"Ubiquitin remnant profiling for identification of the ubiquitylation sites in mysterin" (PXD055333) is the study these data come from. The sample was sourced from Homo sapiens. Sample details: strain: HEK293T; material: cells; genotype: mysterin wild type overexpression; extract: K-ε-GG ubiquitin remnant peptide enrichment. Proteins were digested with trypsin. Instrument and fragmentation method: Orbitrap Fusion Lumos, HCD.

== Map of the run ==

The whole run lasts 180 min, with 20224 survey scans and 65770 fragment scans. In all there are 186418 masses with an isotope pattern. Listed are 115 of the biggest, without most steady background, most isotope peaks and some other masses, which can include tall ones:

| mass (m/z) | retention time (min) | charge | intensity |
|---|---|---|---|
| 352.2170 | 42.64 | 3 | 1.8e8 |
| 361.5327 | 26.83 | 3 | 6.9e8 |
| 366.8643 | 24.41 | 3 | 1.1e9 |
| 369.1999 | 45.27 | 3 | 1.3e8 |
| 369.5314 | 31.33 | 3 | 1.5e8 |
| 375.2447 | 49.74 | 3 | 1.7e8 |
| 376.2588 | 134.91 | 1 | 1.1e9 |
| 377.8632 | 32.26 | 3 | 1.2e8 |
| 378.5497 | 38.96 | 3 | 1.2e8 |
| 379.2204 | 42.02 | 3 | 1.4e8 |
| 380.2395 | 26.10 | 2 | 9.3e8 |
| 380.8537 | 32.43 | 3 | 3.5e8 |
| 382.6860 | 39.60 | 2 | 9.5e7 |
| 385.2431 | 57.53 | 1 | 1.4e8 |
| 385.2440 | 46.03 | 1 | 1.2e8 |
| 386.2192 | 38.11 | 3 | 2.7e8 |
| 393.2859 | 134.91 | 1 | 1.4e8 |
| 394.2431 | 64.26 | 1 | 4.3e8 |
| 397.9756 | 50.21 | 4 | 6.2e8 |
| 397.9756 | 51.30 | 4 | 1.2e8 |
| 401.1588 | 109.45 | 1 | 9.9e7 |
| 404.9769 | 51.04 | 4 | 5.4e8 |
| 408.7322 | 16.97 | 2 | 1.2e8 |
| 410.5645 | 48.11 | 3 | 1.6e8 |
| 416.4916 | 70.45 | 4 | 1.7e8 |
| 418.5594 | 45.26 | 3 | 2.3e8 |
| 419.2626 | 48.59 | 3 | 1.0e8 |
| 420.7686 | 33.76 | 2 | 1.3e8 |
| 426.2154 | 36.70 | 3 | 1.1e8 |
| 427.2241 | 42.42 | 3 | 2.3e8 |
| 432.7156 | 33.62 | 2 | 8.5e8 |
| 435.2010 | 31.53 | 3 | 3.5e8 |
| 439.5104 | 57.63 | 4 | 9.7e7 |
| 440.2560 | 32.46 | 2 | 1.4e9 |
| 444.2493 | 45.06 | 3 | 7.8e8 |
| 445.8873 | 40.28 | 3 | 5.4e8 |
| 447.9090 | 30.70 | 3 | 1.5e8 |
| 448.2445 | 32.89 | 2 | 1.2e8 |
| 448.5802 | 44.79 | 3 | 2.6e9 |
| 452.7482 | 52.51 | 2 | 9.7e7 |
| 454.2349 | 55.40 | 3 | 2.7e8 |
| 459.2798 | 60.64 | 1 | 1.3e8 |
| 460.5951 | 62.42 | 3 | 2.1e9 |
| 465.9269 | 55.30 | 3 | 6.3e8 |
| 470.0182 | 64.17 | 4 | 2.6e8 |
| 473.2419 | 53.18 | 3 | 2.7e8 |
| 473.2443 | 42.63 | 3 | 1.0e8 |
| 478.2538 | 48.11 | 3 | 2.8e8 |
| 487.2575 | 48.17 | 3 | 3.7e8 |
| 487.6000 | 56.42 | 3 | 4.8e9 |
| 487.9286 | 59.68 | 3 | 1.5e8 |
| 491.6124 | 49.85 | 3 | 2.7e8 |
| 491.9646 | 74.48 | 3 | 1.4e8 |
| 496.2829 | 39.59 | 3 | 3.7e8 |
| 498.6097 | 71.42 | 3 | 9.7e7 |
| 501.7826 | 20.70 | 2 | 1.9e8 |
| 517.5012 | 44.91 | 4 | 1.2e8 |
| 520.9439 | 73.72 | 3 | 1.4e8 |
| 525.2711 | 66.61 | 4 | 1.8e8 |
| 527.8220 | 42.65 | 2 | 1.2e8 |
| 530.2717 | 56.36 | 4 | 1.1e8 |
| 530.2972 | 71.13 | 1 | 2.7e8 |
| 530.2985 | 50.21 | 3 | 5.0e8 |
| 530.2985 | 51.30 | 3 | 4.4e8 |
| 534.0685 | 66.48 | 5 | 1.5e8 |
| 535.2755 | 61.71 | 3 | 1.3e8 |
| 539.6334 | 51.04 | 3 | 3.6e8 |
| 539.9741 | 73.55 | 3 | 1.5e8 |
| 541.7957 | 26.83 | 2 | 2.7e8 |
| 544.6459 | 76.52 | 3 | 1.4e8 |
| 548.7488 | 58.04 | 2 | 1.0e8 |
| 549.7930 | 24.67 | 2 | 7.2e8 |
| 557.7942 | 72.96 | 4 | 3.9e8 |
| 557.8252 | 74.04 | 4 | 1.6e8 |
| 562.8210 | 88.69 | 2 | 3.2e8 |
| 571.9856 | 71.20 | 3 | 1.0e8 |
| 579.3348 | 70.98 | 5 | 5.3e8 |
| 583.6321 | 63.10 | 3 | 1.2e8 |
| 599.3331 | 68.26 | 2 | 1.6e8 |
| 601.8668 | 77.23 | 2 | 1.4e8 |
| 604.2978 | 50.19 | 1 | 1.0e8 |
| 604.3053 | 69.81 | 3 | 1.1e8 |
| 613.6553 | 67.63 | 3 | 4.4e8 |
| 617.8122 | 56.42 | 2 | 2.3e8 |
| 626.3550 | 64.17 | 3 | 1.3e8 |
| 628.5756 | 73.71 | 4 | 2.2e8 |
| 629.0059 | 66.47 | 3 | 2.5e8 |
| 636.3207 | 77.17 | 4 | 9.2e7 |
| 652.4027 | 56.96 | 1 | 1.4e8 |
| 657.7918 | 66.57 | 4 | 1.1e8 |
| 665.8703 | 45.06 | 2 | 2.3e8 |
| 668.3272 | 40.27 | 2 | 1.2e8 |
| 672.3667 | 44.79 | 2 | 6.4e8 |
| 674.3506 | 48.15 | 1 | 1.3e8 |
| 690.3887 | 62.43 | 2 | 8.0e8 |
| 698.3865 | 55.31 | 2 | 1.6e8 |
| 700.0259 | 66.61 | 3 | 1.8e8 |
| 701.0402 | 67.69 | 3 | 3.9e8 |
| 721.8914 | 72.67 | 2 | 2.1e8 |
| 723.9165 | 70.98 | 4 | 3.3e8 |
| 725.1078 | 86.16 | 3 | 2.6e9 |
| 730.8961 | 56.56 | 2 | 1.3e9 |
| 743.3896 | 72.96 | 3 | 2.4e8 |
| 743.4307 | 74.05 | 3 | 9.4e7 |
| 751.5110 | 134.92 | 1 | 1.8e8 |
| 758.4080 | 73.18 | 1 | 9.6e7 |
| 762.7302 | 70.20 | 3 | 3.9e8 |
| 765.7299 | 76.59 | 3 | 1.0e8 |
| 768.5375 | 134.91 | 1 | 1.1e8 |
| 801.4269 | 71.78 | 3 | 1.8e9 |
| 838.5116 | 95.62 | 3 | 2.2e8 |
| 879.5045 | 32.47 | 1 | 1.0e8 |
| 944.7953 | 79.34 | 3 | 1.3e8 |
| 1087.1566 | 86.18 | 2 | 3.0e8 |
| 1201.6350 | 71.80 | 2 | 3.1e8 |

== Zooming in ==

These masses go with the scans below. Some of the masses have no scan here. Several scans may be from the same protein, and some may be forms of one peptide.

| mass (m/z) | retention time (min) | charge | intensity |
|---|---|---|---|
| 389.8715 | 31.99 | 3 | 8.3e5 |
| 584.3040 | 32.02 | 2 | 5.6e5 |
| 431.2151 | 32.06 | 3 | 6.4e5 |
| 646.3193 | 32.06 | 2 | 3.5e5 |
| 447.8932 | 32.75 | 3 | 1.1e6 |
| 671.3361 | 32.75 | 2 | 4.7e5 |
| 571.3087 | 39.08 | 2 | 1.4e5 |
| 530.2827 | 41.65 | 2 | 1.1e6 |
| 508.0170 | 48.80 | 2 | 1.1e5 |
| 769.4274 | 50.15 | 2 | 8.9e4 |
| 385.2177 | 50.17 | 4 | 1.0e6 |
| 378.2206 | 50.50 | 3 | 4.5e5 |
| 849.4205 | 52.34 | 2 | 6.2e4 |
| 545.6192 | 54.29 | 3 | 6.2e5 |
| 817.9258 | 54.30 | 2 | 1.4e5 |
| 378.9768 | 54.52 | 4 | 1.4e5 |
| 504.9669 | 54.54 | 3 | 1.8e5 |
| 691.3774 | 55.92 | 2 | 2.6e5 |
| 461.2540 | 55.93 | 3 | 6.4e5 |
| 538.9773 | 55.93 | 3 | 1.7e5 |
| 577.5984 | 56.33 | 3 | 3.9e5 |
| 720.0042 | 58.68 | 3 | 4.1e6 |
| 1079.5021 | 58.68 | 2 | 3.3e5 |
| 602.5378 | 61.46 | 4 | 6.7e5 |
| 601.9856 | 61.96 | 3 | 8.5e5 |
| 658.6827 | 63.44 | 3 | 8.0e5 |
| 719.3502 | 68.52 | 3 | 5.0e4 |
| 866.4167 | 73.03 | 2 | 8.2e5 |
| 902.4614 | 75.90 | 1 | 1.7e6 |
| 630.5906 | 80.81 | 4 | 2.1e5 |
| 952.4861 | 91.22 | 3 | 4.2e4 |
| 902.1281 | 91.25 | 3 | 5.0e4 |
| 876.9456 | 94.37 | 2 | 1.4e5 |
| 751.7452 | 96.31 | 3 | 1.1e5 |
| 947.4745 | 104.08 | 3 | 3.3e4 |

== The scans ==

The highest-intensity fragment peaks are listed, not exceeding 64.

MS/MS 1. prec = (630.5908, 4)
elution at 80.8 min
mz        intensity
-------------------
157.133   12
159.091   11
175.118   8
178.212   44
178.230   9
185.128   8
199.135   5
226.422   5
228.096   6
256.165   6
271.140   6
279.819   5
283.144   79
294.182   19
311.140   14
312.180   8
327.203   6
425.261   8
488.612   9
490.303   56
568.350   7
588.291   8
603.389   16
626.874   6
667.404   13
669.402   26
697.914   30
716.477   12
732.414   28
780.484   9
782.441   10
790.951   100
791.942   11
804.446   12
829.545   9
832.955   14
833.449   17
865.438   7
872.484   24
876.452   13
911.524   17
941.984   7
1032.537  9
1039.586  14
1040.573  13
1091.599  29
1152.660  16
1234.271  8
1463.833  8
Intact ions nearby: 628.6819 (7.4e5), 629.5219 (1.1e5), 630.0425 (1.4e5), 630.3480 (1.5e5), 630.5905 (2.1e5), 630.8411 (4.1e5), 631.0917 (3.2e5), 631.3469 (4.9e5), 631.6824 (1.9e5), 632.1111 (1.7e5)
Peak identities:
ion	m/z
y1+ +R	175.118
y2+ +H	312.180
y3+ +I	425.261
y4+ +K[GG]	667.404
y5+ +L	780.484
y6+ +M	911.524
y7+ +Q	1039.586
y8+ +L	1152.660
y11+ +PDV	1463.833
y11++	732.414
y11+++	488.612
y13++ +GS	804.446
y14++ +G	832.955
y15++ +S	876.452
b2+ +AL	185.128
b6+	568.350
a2+	157.133
internal AAL	256.165
internal QAA	271.140
internal AALA	327.203
y14++ M+1	833.449
Suggested sequence: ALQAALAESGGSPDVLQMLK[GG]IHR
How sure: confident
Lower-ranked matches: none
Source protein: Tumor necrosis factor receptor type 1-associated DEATH domain protein (TRADD, Q15628)

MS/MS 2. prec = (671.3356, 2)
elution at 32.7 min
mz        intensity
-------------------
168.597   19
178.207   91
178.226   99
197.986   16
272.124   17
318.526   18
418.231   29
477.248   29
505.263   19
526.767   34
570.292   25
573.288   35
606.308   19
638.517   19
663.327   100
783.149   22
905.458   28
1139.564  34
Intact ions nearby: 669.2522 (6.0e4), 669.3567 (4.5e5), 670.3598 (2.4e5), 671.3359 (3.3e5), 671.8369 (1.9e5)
Peak identities:
ion	m/z
y4+	418.231
y5+ +S	505.263
y6+ +T	606.308
y7+ +G	663.327
y8+ +K[GG]	905.458
y9++ +F	526.767
y10+ +S	1139.564
y10++	570.292
b3-H2O+	272.124
Suggested sequence: TTSFK[GG]GTSPSSK
How sure: confident
Lower-ranked matches: none
Source protein: BTB/POZ domain-containing adapter for CUL3-mediated RhoA degradation protein 3 (KCTD10, Q9H3F6)

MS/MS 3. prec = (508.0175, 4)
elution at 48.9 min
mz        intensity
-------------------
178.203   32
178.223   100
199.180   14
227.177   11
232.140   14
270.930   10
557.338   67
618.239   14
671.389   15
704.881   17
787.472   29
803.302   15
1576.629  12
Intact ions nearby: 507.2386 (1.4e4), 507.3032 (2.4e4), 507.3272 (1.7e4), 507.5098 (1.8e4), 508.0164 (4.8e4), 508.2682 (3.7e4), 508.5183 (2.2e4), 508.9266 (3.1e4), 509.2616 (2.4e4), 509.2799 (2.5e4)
Peak identities:
ion	m/z
y6+	787.472
y9++ +PTK	557.338
y11++ +DL	671.389
b8+	803.302
Suggested sequence: SAEEEAADLPTKPTK[GG]ISK
How sure: tentative
Lower-ranked matches: SAEEEAADLPTKPTKISK[GG] (doubtful)
Source protein: PEST proteolytic signal-containing nuclear protein (PCNP, Q8WW12), if the peptide is right

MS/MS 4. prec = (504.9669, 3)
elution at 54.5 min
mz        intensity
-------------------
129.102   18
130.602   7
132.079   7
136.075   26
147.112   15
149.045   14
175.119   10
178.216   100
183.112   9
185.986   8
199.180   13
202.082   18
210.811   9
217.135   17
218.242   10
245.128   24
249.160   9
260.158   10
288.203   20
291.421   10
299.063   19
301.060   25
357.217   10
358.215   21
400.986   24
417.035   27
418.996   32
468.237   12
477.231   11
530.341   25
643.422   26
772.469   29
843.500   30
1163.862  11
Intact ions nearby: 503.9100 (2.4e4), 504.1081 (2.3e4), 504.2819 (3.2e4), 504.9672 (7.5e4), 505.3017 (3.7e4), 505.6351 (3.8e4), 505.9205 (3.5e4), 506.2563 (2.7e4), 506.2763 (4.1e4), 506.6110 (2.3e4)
Peak identities:
ion	m/z
y1+ +R	175.119
y2+ +L	288.203
y3+ +K[GG]	530.341
y4+ +L	643.422
y5+ +E	772.469
y6+ +A	843.500
b2+ +SN	202.082
Suggested sequence: SNLK[GG]IAELK[GG]LR
How sure: fairly confident
Lower-ranked matches: none
Source protein: Small glutamine-rich tetratricopeptide repeat-containing protein alpha (SGTA, O43765)

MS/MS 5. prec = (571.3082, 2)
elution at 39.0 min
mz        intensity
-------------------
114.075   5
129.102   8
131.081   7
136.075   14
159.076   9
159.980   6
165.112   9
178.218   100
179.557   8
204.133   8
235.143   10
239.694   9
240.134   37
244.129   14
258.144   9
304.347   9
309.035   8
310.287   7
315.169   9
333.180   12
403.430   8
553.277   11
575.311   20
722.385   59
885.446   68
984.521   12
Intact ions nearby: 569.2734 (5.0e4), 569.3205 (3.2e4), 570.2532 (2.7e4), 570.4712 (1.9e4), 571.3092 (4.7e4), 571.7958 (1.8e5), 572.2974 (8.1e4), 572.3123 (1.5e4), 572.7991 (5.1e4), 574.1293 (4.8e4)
Peak identities: no assignments
Suggested sequence: not identified

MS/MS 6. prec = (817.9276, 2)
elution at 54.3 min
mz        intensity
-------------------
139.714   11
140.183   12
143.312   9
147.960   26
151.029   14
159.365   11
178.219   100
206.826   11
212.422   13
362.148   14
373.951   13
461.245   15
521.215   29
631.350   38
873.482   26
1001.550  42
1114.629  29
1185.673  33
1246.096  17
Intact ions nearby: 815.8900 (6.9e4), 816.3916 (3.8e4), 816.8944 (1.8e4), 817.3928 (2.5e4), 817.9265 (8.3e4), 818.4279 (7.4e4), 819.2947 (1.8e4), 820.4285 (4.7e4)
Peak identities:
ion	m/z
y4+	461.245
y6+ +GL	631.350
y7+ +K[GG]	873.482
y8+ +Q	1001.550
y9+ +I	1114.629
y10+ +A	1185.673
b5+	521.215
Suggested sequence: AAC[Carbamidomethyl]FAIQK[GG]GLQASR
How sure: fairly confident
Lower-ranked matches: none
Source protein: Serine palmitoyltransferase 1 (SPTLC1, O15269)

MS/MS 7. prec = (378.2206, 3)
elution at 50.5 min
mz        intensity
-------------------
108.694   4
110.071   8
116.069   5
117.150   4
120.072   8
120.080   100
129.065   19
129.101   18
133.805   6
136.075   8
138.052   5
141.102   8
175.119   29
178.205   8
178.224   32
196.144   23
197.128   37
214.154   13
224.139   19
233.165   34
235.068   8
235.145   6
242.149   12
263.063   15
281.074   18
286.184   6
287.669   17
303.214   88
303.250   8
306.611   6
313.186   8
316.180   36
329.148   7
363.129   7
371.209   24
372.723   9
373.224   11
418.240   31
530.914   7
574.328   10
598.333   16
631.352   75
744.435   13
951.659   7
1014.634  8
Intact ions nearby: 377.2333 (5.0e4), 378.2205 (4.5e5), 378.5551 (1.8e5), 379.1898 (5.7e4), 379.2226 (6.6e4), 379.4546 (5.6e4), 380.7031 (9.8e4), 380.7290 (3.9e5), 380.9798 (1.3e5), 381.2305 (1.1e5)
Peak identities:
ion	m/z
y1+ +R	175.119
y2+ +K	303.214
y3+ +D	418.240
y5+ +GV	574.328
y5++	287.669
y6+ +G	631.352
y6++	316.180
y7+ +L	744.435
y7++	372.723
b2+ +QI	242.149
y2-NH3+	286.184
b2-H2O+	224.139
b3-H2O+	371.209
b6-H2O+	598.333
a2+	214.154
internal GGVD	329.148
imm F	120.080
Suggested sequence: QIFLGGVDKR
How sure: confident
Lower-ranked matches: none
Source protein: ADP/ATP translocase 2 (SLC25A5, P05141)

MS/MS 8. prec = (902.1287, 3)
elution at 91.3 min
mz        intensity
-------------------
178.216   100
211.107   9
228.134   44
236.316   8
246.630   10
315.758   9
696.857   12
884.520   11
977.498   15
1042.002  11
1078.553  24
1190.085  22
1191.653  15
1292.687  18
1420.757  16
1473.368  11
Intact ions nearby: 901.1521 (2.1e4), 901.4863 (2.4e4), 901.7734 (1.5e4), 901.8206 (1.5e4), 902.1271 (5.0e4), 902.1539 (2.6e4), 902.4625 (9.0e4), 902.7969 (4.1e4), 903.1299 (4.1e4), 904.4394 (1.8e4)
Peak identities:
ion	m/z
y7+	977.498
y8+ +T	1078.553
y9+ +L	1191.653
y10+ +T	1292.687
y11+ +Q	1420.757
b2+ +LN	228.134
b2-NH3+	211.107
Suggested sequence: LNVGGALYYTTMQTLTK[GG]QDTMLK
How sure: fairly confident
Lower-ranked matches: none
Source protein: BTB/POZ domain-containing adapter for CUL3-mediated RhoA degradation protein 3 (KCTD10, Q9H3F6)

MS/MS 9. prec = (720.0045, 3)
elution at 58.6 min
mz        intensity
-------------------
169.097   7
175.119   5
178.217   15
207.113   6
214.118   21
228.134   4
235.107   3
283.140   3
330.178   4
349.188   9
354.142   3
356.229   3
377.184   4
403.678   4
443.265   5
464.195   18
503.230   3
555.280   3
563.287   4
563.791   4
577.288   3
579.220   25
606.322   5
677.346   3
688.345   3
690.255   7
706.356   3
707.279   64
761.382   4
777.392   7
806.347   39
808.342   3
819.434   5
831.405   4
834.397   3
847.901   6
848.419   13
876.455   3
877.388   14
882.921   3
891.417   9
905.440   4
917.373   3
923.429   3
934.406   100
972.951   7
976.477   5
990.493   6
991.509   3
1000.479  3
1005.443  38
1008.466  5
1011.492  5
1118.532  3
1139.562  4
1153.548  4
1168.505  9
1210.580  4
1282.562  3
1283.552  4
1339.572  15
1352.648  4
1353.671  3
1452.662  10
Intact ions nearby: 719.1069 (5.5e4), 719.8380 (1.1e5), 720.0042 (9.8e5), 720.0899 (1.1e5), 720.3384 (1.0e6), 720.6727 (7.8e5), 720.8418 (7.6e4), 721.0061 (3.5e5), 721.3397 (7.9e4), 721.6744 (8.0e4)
Peak identities:
ion	m/z
y1+ +R	175.119
y3+ +C[Carbamidomethyl]E	464.195
y4+ +D	579.220
y5+ +Q	707.279
y5++	354.142
y6+ +V	806.347
y6++	403.678
y7+ +A	877.388
y8+ +G	934.406
y9+ +A	1005.443
y9++	503.230
y10+ +Y	1168.505
y11+ +N	1282.562
y12+ +G	1339.572
y13+ +L	1452.662
y15++ +SK[GG]	891.417
y16++ +Y	972.951
y17++ +A	1008.466
b3+ +AAA	214.118
b4+ +Y	377.184
b6+ +SK[GG]	706.356
b7+ +L	819.434
b8+ +G	876.455
b9+ +N	990.493
b10+ +Y	1153.548
b10++	577.288
b13+ +AGA	1352.648
b16++ +VQD	847.901
y5-NH3+	690.255
y8-NH3+	917.373
b6-H2O+	688.345
a4+	349.188
internal AY-CO	207.113
internal VQ	228.134
internal AY	235.107
internal SK[GG]	330.178
internal K[GG]L	356.229
internal SK[GG]L	443.265
internal YSK[GG]L	606.322
Suggested sequence: AAAYSK[GG]LGNYAGAVQDC[Carbamidomethyl]ER
How sure: confident
Lower-ranked matches: none
Source protein: Small glutamine-rich tetratricopeptide repeat-containing protein alpha (SGTA, O43765)

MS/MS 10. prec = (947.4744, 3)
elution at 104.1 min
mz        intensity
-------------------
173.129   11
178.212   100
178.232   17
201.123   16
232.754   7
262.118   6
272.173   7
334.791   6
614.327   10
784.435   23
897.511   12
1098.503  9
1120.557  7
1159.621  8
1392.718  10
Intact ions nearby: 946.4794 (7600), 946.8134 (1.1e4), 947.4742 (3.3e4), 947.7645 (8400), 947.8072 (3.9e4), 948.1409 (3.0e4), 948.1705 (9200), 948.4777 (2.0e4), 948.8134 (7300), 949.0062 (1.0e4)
Peak identities:
ion	m/z
y2+ +PR	272.173
y5+ +LDN	614.327
y7+ +GL	784.435
y8+ +L	897.511
y12+	1392.718
b2+ +TV	201.123
a2+	173.129
Suggested sequence: TVVN[Deamidated]GK[GG]EC[Carbamidomethyl]INFASFNFLGLLDNPR
How sure: tentative
Lower-ranked matches: TVVNGK[GG]EC[Carbamidomethyl]INFASFN[Deamidated]FLGLLDNPR (doubtful); TVVNGK[GG]EC[Carbamidomethyl]IN[Deamidated]FASFNFLGLLDNPR (doubtful)
Source protein: Serine palmitoyltransferase 1 (SPTLC1, O15269)

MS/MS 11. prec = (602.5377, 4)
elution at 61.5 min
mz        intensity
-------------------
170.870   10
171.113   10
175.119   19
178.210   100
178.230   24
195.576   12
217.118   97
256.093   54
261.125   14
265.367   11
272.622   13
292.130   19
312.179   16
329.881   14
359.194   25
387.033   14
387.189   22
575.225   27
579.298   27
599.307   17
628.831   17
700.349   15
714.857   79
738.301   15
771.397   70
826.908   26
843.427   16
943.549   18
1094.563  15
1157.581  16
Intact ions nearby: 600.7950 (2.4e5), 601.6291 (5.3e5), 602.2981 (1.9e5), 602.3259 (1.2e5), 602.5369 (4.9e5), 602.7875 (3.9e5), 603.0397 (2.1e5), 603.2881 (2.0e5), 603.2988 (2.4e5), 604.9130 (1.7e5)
Peak identities:
ion	m/z
y1+ +R	175.119
y2+ +H	312.179
y4+ +TW	599.307
y5+ +T	700.349
y8+ +SQK[GG]	1157.581
y8++	579.298
y9++ +V	628.831
y11++ +GD	714.857
y12++ +L	771.397
b6+	575.225
b7+ +Y	738.301
y13-NH3++	826.908
internal LG	171.113
internal YQ	292.130
Suggested sequence: SGDSEVYQLGDVSQK[GG]TTWHR
How sure: confident
Lower-ranked matches: none
Source protein: Single-stranded DNA-binding protein, mitochondrial (SSBP1, Q04837)

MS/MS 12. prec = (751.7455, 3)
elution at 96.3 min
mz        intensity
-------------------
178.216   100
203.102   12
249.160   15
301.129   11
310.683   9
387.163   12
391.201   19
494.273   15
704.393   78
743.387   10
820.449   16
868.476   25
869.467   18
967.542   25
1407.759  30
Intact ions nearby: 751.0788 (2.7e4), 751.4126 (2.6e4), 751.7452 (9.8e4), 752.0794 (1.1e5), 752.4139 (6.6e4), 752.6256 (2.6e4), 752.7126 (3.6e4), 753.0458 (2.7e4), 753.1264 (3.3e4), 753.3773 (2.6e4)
Peak identities:
ion	m/z
y4+	494.273
y7+ +FNL	868.476
y8+ +V	967.542
y11+ +PTK[GG]	1407.759
y11++	704.393
b3+ +YLN	391.201
a2+	249.160
internal NW	301.129
Suggested sequence: YLNWIGVPTK[GG]VFNLGVYR
How sure: fairly confident
Lower-ranked matches: none
Source protein: 6-phosphofructo-2-kinase/fructose-2,6-bisphosphatase 2 (PFKFB2, O60825)

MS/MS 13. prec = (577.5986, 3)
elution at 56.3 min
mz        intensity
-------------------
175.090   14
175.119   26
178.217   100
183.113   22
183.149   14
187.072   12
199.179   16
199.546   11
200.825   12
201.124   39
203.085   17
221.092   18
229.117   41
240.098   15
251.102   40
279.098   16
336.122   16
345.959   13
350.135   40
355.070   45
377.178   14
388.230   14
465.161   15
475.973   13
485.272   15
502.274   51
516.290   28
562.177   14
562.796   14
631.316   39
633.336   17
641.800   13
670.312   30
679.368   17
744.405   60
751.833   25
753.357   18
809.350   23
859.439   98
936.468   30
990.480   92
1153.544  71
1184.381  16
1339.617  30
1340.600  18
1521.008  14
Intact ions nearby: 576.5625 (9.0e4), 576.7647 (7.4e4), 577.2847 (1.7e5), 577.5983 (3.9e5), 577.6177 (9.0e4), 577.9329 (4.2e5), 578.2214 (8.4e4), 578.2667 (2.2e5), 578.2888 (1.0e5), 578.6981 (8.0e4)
Peak identities:
ion	m/z
y1+ +R	175.119
y3+ +NV	388.230
y4+ +N	502.274
y5+ +K[GG]	744.405
y6+ +D	859.439
y7+ +M	990.480
y8+ +Y	1153.544
y9++ +E	641.800
y10+ +G	1339.617
y10++	670.312
y11++ +Y	751.833
y12++ +D	809.350
b2+ +ID	229.117
a2+	201.124
internal GE	187.072
internal YG	221.092
internal DY-CO	251.102
internal DY	279.098
internal DYG	336.122
internal YGE	350.135
internal DYGE	465.161
Suggested sequence: IDYGEYMDK[GG]NNVR
How sure: confident
Lower-ranked matches: none
Source protein: Single-stranded DNA-binding protein, mitochondrial (SSBP1, Q04837)

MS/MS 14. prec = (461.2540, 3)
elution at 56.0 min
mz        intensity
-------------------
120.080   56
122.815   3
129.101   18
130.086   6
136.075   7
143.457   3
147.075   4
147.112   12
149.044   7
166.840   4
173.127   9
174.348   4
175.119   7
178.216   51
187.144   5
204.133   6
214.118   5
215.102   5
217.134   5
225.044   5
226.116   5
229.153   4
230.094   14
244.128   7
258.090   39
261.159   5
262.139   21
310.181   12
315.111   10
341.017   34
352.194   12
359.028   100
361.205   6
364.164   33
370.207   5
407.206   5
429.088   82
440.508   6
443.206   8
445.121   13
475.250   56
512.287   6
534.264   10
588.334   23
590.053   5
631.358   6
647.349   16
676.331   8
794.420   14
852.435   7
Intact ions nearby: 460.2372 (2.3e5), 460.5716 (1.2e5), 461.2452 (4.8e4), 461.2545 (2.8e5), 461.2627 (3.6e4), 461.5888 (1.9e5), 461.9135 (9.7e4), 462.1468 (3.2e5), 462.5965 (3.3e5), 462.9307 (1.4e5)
Peak identities:
ion	m/z
y1+ +K	147.112
y2+ +D	262.139
y3+ +V	361.205
y5+ +GG	475.250
y6+ +L	588.334
b3+ +YK[GG]Q	534.264
b4+ +I	647.349
b5+ +F	794.420
y1-H2O+	129.101
y1-NH3+	130.086
y2-H2O+	244.128
internal GGV	214.118
internal K[GG]QIF	631.358
imm F	120.080
imm Y	136.075
Suggested sequence: YK[GG]QIFLGGVDK
How sure: confident
Lower-ranked matches: none
Source protein: ADP/ATP translocase 2 (SLC25A5, P05141) (or a close relative)

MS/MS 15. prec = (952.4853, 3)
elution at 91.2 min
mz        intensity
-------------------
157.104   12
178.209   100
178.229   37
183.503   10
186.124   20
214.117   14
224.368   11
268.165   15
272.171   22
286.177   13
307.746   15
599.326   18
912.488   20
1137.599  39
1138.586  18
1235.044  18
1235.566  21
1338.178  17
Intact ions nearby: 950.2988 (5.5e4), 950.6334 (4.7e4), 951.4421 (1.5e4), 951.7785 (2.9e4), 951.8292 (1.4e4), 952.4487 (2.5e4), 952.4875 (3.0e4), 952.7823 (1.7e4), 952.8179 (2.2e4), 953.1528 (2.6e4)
Peak identities:
ion	m/z
y7+	599.326
y10+ +LEA	912.488
y13+ +PGA	1137.599
b2+ +NV	214.117
a2+	186.124
Suggested sequence: NVFDFLNEK[GG]LQGQAPGALEAGAAPAGR
How sure: tentative
Lower-ranked matches: none
Source protein: Zinc finger CCCH-type with G patch domain-containing protein (ZGPAT, Q8N5A5), if the peptide is right

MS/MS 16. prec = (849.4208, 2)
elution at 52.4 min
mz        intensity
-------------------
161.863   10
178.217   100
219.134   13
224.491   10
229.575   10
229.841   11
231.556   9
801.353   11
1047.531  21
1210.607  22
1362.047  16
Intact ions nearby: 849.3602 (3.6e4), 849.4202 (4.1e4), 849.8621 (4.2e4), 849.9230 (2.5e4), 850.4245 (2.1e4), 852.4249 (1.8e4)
Peak identities:
ion	m/z
y9+	1047.531
y10+ +Y	1210.607
Suggested sequence: STGK[GG]YSLATEEIER
How sure: tentative
Lower-ranked matches: none
Source protein: TBC1 domain family member 9B (TBC1D9B, Q66K14), if the peptide is right

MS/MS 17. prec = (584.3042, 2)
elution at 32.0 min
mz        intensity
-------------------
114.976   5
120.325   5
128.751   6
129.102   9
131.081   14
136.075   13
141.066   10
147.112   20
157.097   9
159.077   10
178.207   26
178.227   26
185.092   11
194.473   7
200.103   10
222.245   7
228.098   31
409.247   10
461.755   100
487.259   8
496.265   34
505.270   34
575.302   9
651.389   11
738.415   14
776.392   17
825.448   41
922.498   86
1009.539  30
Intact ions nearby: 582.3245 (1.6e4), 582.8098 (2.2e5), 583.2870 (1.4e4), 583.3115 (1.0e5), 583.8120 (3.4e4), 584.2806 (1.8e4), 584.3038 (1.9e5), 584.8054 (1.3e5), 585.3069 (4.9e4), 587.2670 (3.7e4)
Peak identities:
ion	m/z
y1+ +K	147.112
y3+ +YV	409.247
y4+ +K[GG]	651.389
y5+ +S	738.415
y6+ +S	825.448
y7+ +P	922.498
y7++	461.755
y8+ +S	1009.539
y8++	505.270
b2+ +GT	159.077
y1-H2O+	129.102
y8-H2O++	496.265
b2-H2O+	141.066
b3-H2O+	228.098
a2+	131.081
prec-H2O++	575.302
internal SP-CO	157.097
internal SP	185.092
internal PSSK[GG]YV	776.392
imm Y	136.075
Suggested sequence: GTSPSSK[GG]YVK
How sure: confident
Lower-ranked matches: none
Source protein: BTB/POZ domain-containing adapter for CUL3-mediated RhoA degradation protein 3 (KCTD10, Q9H3F6)

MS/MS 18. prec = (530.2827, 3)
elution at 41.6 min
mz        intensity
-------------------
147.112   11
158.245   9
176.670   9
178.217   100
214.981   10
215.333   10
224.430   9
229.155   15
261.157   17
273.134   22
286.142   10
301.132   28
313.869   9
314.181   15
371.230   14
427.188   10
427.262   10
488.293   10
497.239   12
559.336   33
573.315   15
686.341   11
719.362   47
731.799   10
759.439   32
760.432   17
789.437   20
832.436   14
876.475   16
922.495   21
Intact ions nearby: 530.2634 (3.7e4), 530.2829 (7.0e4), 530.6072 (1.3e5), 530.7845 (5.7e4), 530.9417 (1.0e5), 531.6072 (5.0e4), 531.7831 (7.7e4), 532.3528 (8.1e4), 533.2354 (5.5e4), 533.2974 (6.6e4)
Peak identities: no assignments
Suggested sequence: not identified

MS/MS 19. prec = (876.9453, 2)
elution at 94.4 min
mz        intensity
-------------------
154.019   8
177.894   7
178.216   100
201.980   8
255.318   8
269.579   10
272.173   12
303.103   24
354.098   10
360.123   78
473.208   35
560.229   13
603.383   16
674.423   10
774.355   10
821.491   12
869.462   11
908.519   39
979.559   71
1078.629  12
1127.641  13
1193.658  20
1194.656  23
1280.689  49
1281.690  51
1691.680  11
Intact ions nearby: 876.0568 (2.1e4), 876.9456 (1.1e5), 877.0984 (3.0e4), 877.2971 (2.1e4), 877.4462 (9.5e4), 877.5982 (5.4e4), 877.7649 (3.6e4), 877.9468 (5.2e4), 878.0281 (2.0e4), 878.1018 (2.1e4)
Peak identities:
ion	m/z
y4+	603.383
y5+ +A	674.423
y6+ +F	821.491
y7+ +S	908.519
y8+ +A	979.559
y9+ +V	1078.629
y10+ +D	1193.658
y11+ +S	1280.689
b2+ +[Acetyl]-ME	303.103
b3+ +G	360.123
b4+ +L	473.208
y10+ M+1	1194.656
y11+ M+1	1281.690
Suggested sequence: [Acetyl]-MEGLSDVASFATK[GG]LK
How sure: confident
Lower-ranked matches: none
Source protein: StAR-related lipid transfer protein 4 (STARD4, Q96DR4)

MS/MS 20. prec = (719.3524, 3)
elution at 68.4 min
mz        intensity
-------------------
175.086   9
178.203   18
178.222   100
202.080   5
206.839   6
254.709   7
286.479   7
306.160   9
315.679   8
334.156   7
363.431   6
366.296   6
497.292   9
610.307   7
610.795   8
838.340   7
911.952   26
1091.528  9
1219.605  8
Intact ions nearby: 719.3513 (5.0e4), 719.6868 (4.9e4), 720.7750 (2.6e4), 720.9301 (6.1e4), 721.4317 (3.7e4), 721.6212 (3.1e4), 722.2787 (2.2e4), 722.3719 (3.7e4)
Peak identities:
ion	m/z
y9+	1219.605
y9++	610.307
y14++	911.952
b2+ +FW	334.156
a2+	306.160
Suggested sequence: FWDFELVKDENSTQK[GG]R
How sure: tentative
Lower-ranked matches: FWDFELVK[GG]DENSTQKR (doubtful)
Source protein: WD repeat-containing protein 3 (WDR3, Q9UNX4), if the peptide is right

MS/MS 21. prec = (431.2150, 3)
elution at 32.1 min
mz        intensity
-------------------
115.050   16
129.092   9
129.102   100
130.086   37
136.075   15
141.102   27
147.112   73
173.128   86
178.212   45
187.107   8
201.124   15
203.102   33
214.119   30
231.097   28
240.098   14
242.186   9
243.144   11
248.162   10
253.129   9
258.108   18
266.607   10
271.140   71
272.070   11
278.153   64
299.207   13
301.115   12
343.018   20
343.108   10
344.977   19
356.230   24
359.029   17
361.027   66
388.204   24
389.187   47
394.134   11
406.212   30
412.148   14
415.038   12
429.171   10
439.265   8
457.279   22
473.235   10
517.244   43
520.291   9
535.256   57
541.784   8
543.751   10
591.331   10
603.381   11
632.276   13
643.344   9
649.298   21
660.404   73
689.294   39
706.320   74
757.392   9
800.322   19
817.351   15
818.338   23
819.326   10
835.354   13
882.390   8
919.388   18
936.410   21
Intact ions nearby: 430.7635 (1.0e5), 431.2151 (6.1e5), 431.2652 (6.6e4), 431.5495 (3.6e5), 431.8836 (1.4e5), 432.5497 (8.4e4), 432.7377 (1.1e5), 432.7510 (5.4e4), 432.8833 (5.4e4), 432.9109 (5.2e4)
Peak identities:
ion	m/z
y1+ +K	147.112
y2+ +M	278.153
y3+ +Q	406.212
y4+ +E	535.256
y5+ +N	649.298
y6+ +G	706.320
y8+ +TE	936.410
b2+ +LK[GG]	356.230
b3+ +T	457.279
b5+ +EG	643.344
b6+ +N	757.392
y1-H2O+	129.102
y1-NH3+	130.086
y3-H2O+	388.204
y3-NH3+	389.187
y4-H2O+	517.244
y5-NH3+	632.276
y6-NH3+	689.294
y7-H2O+	817.351
y7-NH3+	818.338
y8-NH3+	919.388
b3-H2O+	439.265
internal TE-CO	203.102
internal TE	231.097
internal EQ-H2O	240.098
internal EQ	258.108
internal EGN	301.115
internal GNEQ	429.171
internal K[GG]TE	473.235
Suggested sequence: LK[GG]TEGNEQMK
How sure: confident
Lower-ranked matches: none
Source protein: Small glutamine-rich tetratricopeptide repeat-containing protein alpha (SGTA, O43765)

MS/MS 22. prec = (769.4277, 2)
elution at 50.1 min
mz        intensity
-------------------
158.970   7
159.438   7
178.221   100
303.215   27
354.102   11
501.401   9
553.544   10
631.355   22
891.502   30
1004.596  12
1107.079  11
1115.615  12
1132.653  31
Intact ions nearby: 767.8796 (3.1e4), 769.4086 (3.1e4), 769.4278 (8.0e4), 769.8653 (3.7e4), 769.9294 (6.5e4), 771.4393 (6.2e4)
Peak identities:
ion	m/z
y2+ +KR	303.215
y6+	631.355
y8+ +FL	891.502
y9+ +I	1004.596
y10+ +Q	1132.653
y10-NH3+	1115.615
Suggested sequence: YK[GG]QIFLGGVDKR
How sure: fairly confident
Lower-ranked matches: none
Source protein: ADP/ATP translocase 2 (SLC25A5, P05141)

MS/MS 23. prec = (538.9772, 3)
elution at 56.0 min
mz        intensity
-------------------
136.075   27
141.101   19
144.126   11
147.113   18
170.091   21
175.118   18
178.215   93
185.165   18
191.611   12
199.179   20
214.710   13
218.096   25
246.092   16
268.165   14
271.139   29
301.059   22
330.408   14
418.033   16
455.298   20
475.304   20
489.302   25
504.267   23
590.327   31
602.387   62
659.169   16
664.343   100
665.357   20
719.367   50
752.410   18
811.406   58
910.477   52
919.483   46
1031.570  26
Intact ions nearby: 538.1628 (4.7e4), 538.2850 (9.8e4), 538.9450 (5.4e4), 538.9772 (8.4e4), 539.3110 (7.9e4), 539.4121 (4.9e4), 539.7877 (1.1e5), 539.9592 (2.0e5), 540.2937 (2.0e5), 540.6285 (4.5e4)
Peak identities:
ion	m/z
y1+ +R	175.118
y4+ +TAK	475.304
y5+ +D	590.327
y6+ +E	719.367
y8+ +SL	919.483
b3+ +LK[GG]V	455.298
Suggested sequence: LK[GG]VIQSLEDTAKR
How sure: confident
Lower-ranked matches: none
Source protein: TBC1 domain family member 9B (TBC1D9B, Q66K14)

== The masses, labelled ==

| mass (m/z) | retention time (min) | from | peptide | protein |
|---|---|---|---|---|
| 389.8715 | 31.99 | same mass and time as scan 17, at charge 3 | GTSPSSK[GG]YVK | KCTD10 |
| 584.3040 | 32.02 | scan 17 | GTSPSSK[GG]YVK | KCTD10 |
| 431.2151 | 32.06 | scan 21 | LK[GG]TEGNEQMK | SGTA |
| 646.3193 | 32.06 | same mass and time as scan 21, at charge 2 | LK[GG]TEGNEQMK | SGTA |
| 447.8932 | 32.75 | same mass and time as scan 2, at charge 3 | TTSFK[GG]GTSPSSK | KCTD10 |
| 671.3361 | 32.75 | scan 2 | TTSFK[GG]GTSPSSK | KCTD10 |
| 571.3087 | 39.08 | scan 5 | unassigned | - |
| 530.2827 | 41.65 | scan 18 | unassigned | - |
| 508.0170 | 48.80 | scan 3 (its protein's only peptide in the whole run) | SAEEEAADLPTKPTK[GG]ISK (uncertain) | PCNP, if the peptide is right (rests on one peptide) |
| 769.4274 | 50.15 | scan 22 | YK[GG]QIFLGGVDKR | SLC25A5 |
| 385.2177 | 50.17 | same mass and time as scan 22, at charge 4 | YK[GG]QIFLGGVDKR | SLC25A5 |
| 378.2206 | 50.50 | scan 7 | QIFLGGVDKR | SLC25A5 |
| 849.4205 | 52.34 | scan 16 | STGK[GG]YSLATEEIER (uncertain) | TBC1D9B, if the peptide is right |
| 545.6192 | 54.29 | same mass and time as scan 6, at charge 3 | AAC[Carbamidomethyl]FAIQK[GG]GLQASR | SPTLC1 |
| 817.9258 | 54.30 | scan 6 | AAC[Carbamidomethyl]FAIQK[GG]GLQASR | SPTLC1 |
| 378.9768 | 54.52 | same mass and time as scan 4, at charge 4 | SNLK[GG]IAELK[GG]LR | SGTA |
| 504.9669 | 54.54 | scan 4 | SNLK[GG]IAELK[GG]LR | SGTA |
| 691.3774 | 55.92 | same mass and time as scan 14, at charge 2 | YK[GG]QIFLGGVDK | SLC25A5 (or a close relative) |
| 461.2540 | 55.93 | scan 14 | YK[GG]QIFLGGVDK | SLC25A5 (or a close relative) |
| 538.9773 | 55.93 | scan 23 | LK[GG]VIQSLEDTAKR | TBC1D9B |
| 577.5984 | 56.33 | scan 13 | IDYGEYMDK[GG]NNVR | SSBP1 |
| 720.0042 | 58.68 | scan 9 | AAAYSK[GG]LGNYAGAVQDC[Carbamidomethyl]ER | SGTA |
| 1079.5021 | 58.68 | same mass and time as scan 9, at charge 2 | AAAYSK[GG]LGNYAGAVQDC[Carbamidomethyl]ER | SGTA |
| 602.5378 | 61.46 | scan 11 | SGDSEVYQLGDVSQK[GG]TTWHR | SSBP1 |
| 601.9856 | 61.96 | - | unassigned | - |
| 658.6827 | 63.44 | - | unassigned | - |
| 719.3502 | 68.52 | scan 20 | FWDFELVKDENSTQK[GG]R (only a guess) | WDR3, if the peptide is right |
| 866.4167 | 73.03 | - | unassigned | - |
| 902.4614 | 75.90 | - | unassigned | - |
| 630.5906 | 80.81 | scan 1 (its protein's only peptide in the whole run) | ALQAALAESGGSPDVLQMLK[GG]IHR | TRADD (rests on one peptide) |
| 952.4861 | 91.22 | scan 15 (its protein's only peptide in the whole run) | NVFDFLNEK[GG]LQGQAPGALEAGAAPAGR (uncertain) | ZGPAT, if the peptide is right (rests on one peptide) |
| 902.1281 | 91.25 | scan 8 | LNVGGALYYTTMQTLTK[GG]QDTMLK | KCTD10 |
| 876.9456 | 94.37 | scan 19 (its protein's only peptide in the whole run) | [Acetyl]-MEGLSDVASFATK[GG]LK | STARD4 (rests on one peptide) |
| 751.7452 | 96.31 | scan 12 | YLNWIGVPTK[GG]VFNLGVYR | PFKFB2 |
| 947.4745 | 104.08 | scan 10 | TVVN[Deamidated]GK[GG]EC[Carbamidomethyl]INFASFNFLGLLDNPR (uncertain) | SPTLC1 |

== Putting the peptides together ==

- Scans 2, 8 and 17: 3 peptides of BTB/POZ domain-containing adapter for CUL3-mediated RhoA degradation protein 3 (KCTD10, Q9H3F6). These scans cover residues 21-58 of its 313 residues.
- Scans 4, 9 and 21: 3 peptides of Small glutamine-rich tetratricopeptide repeat-containing protein alpha (SGTA, O43765). These scans cover residues 94-103, 132-150 and 197-207 of its 313 residues.
- Scans 6 and 10: 2 peptides of Serine palmitoyltransferase 1 (SPTLC1, O15269). These scans cover residues 93-116 and 190-203 of its 473 residues.
- Scans 7, 14 and 22: 3 peptides of ADP/ATP translocase 2 (SLC25A5, P05141). These scans cover residues 95-106 of its 298 residues. 1 of the peptides could also come from a close relative.
- Scans 11 and 13: 2 peptides of Single-stranded DNA-binding protein, mitochondrial (SSBP1, Q04837). These scans cover residues 67-86 and 114-126 of its 148 residues.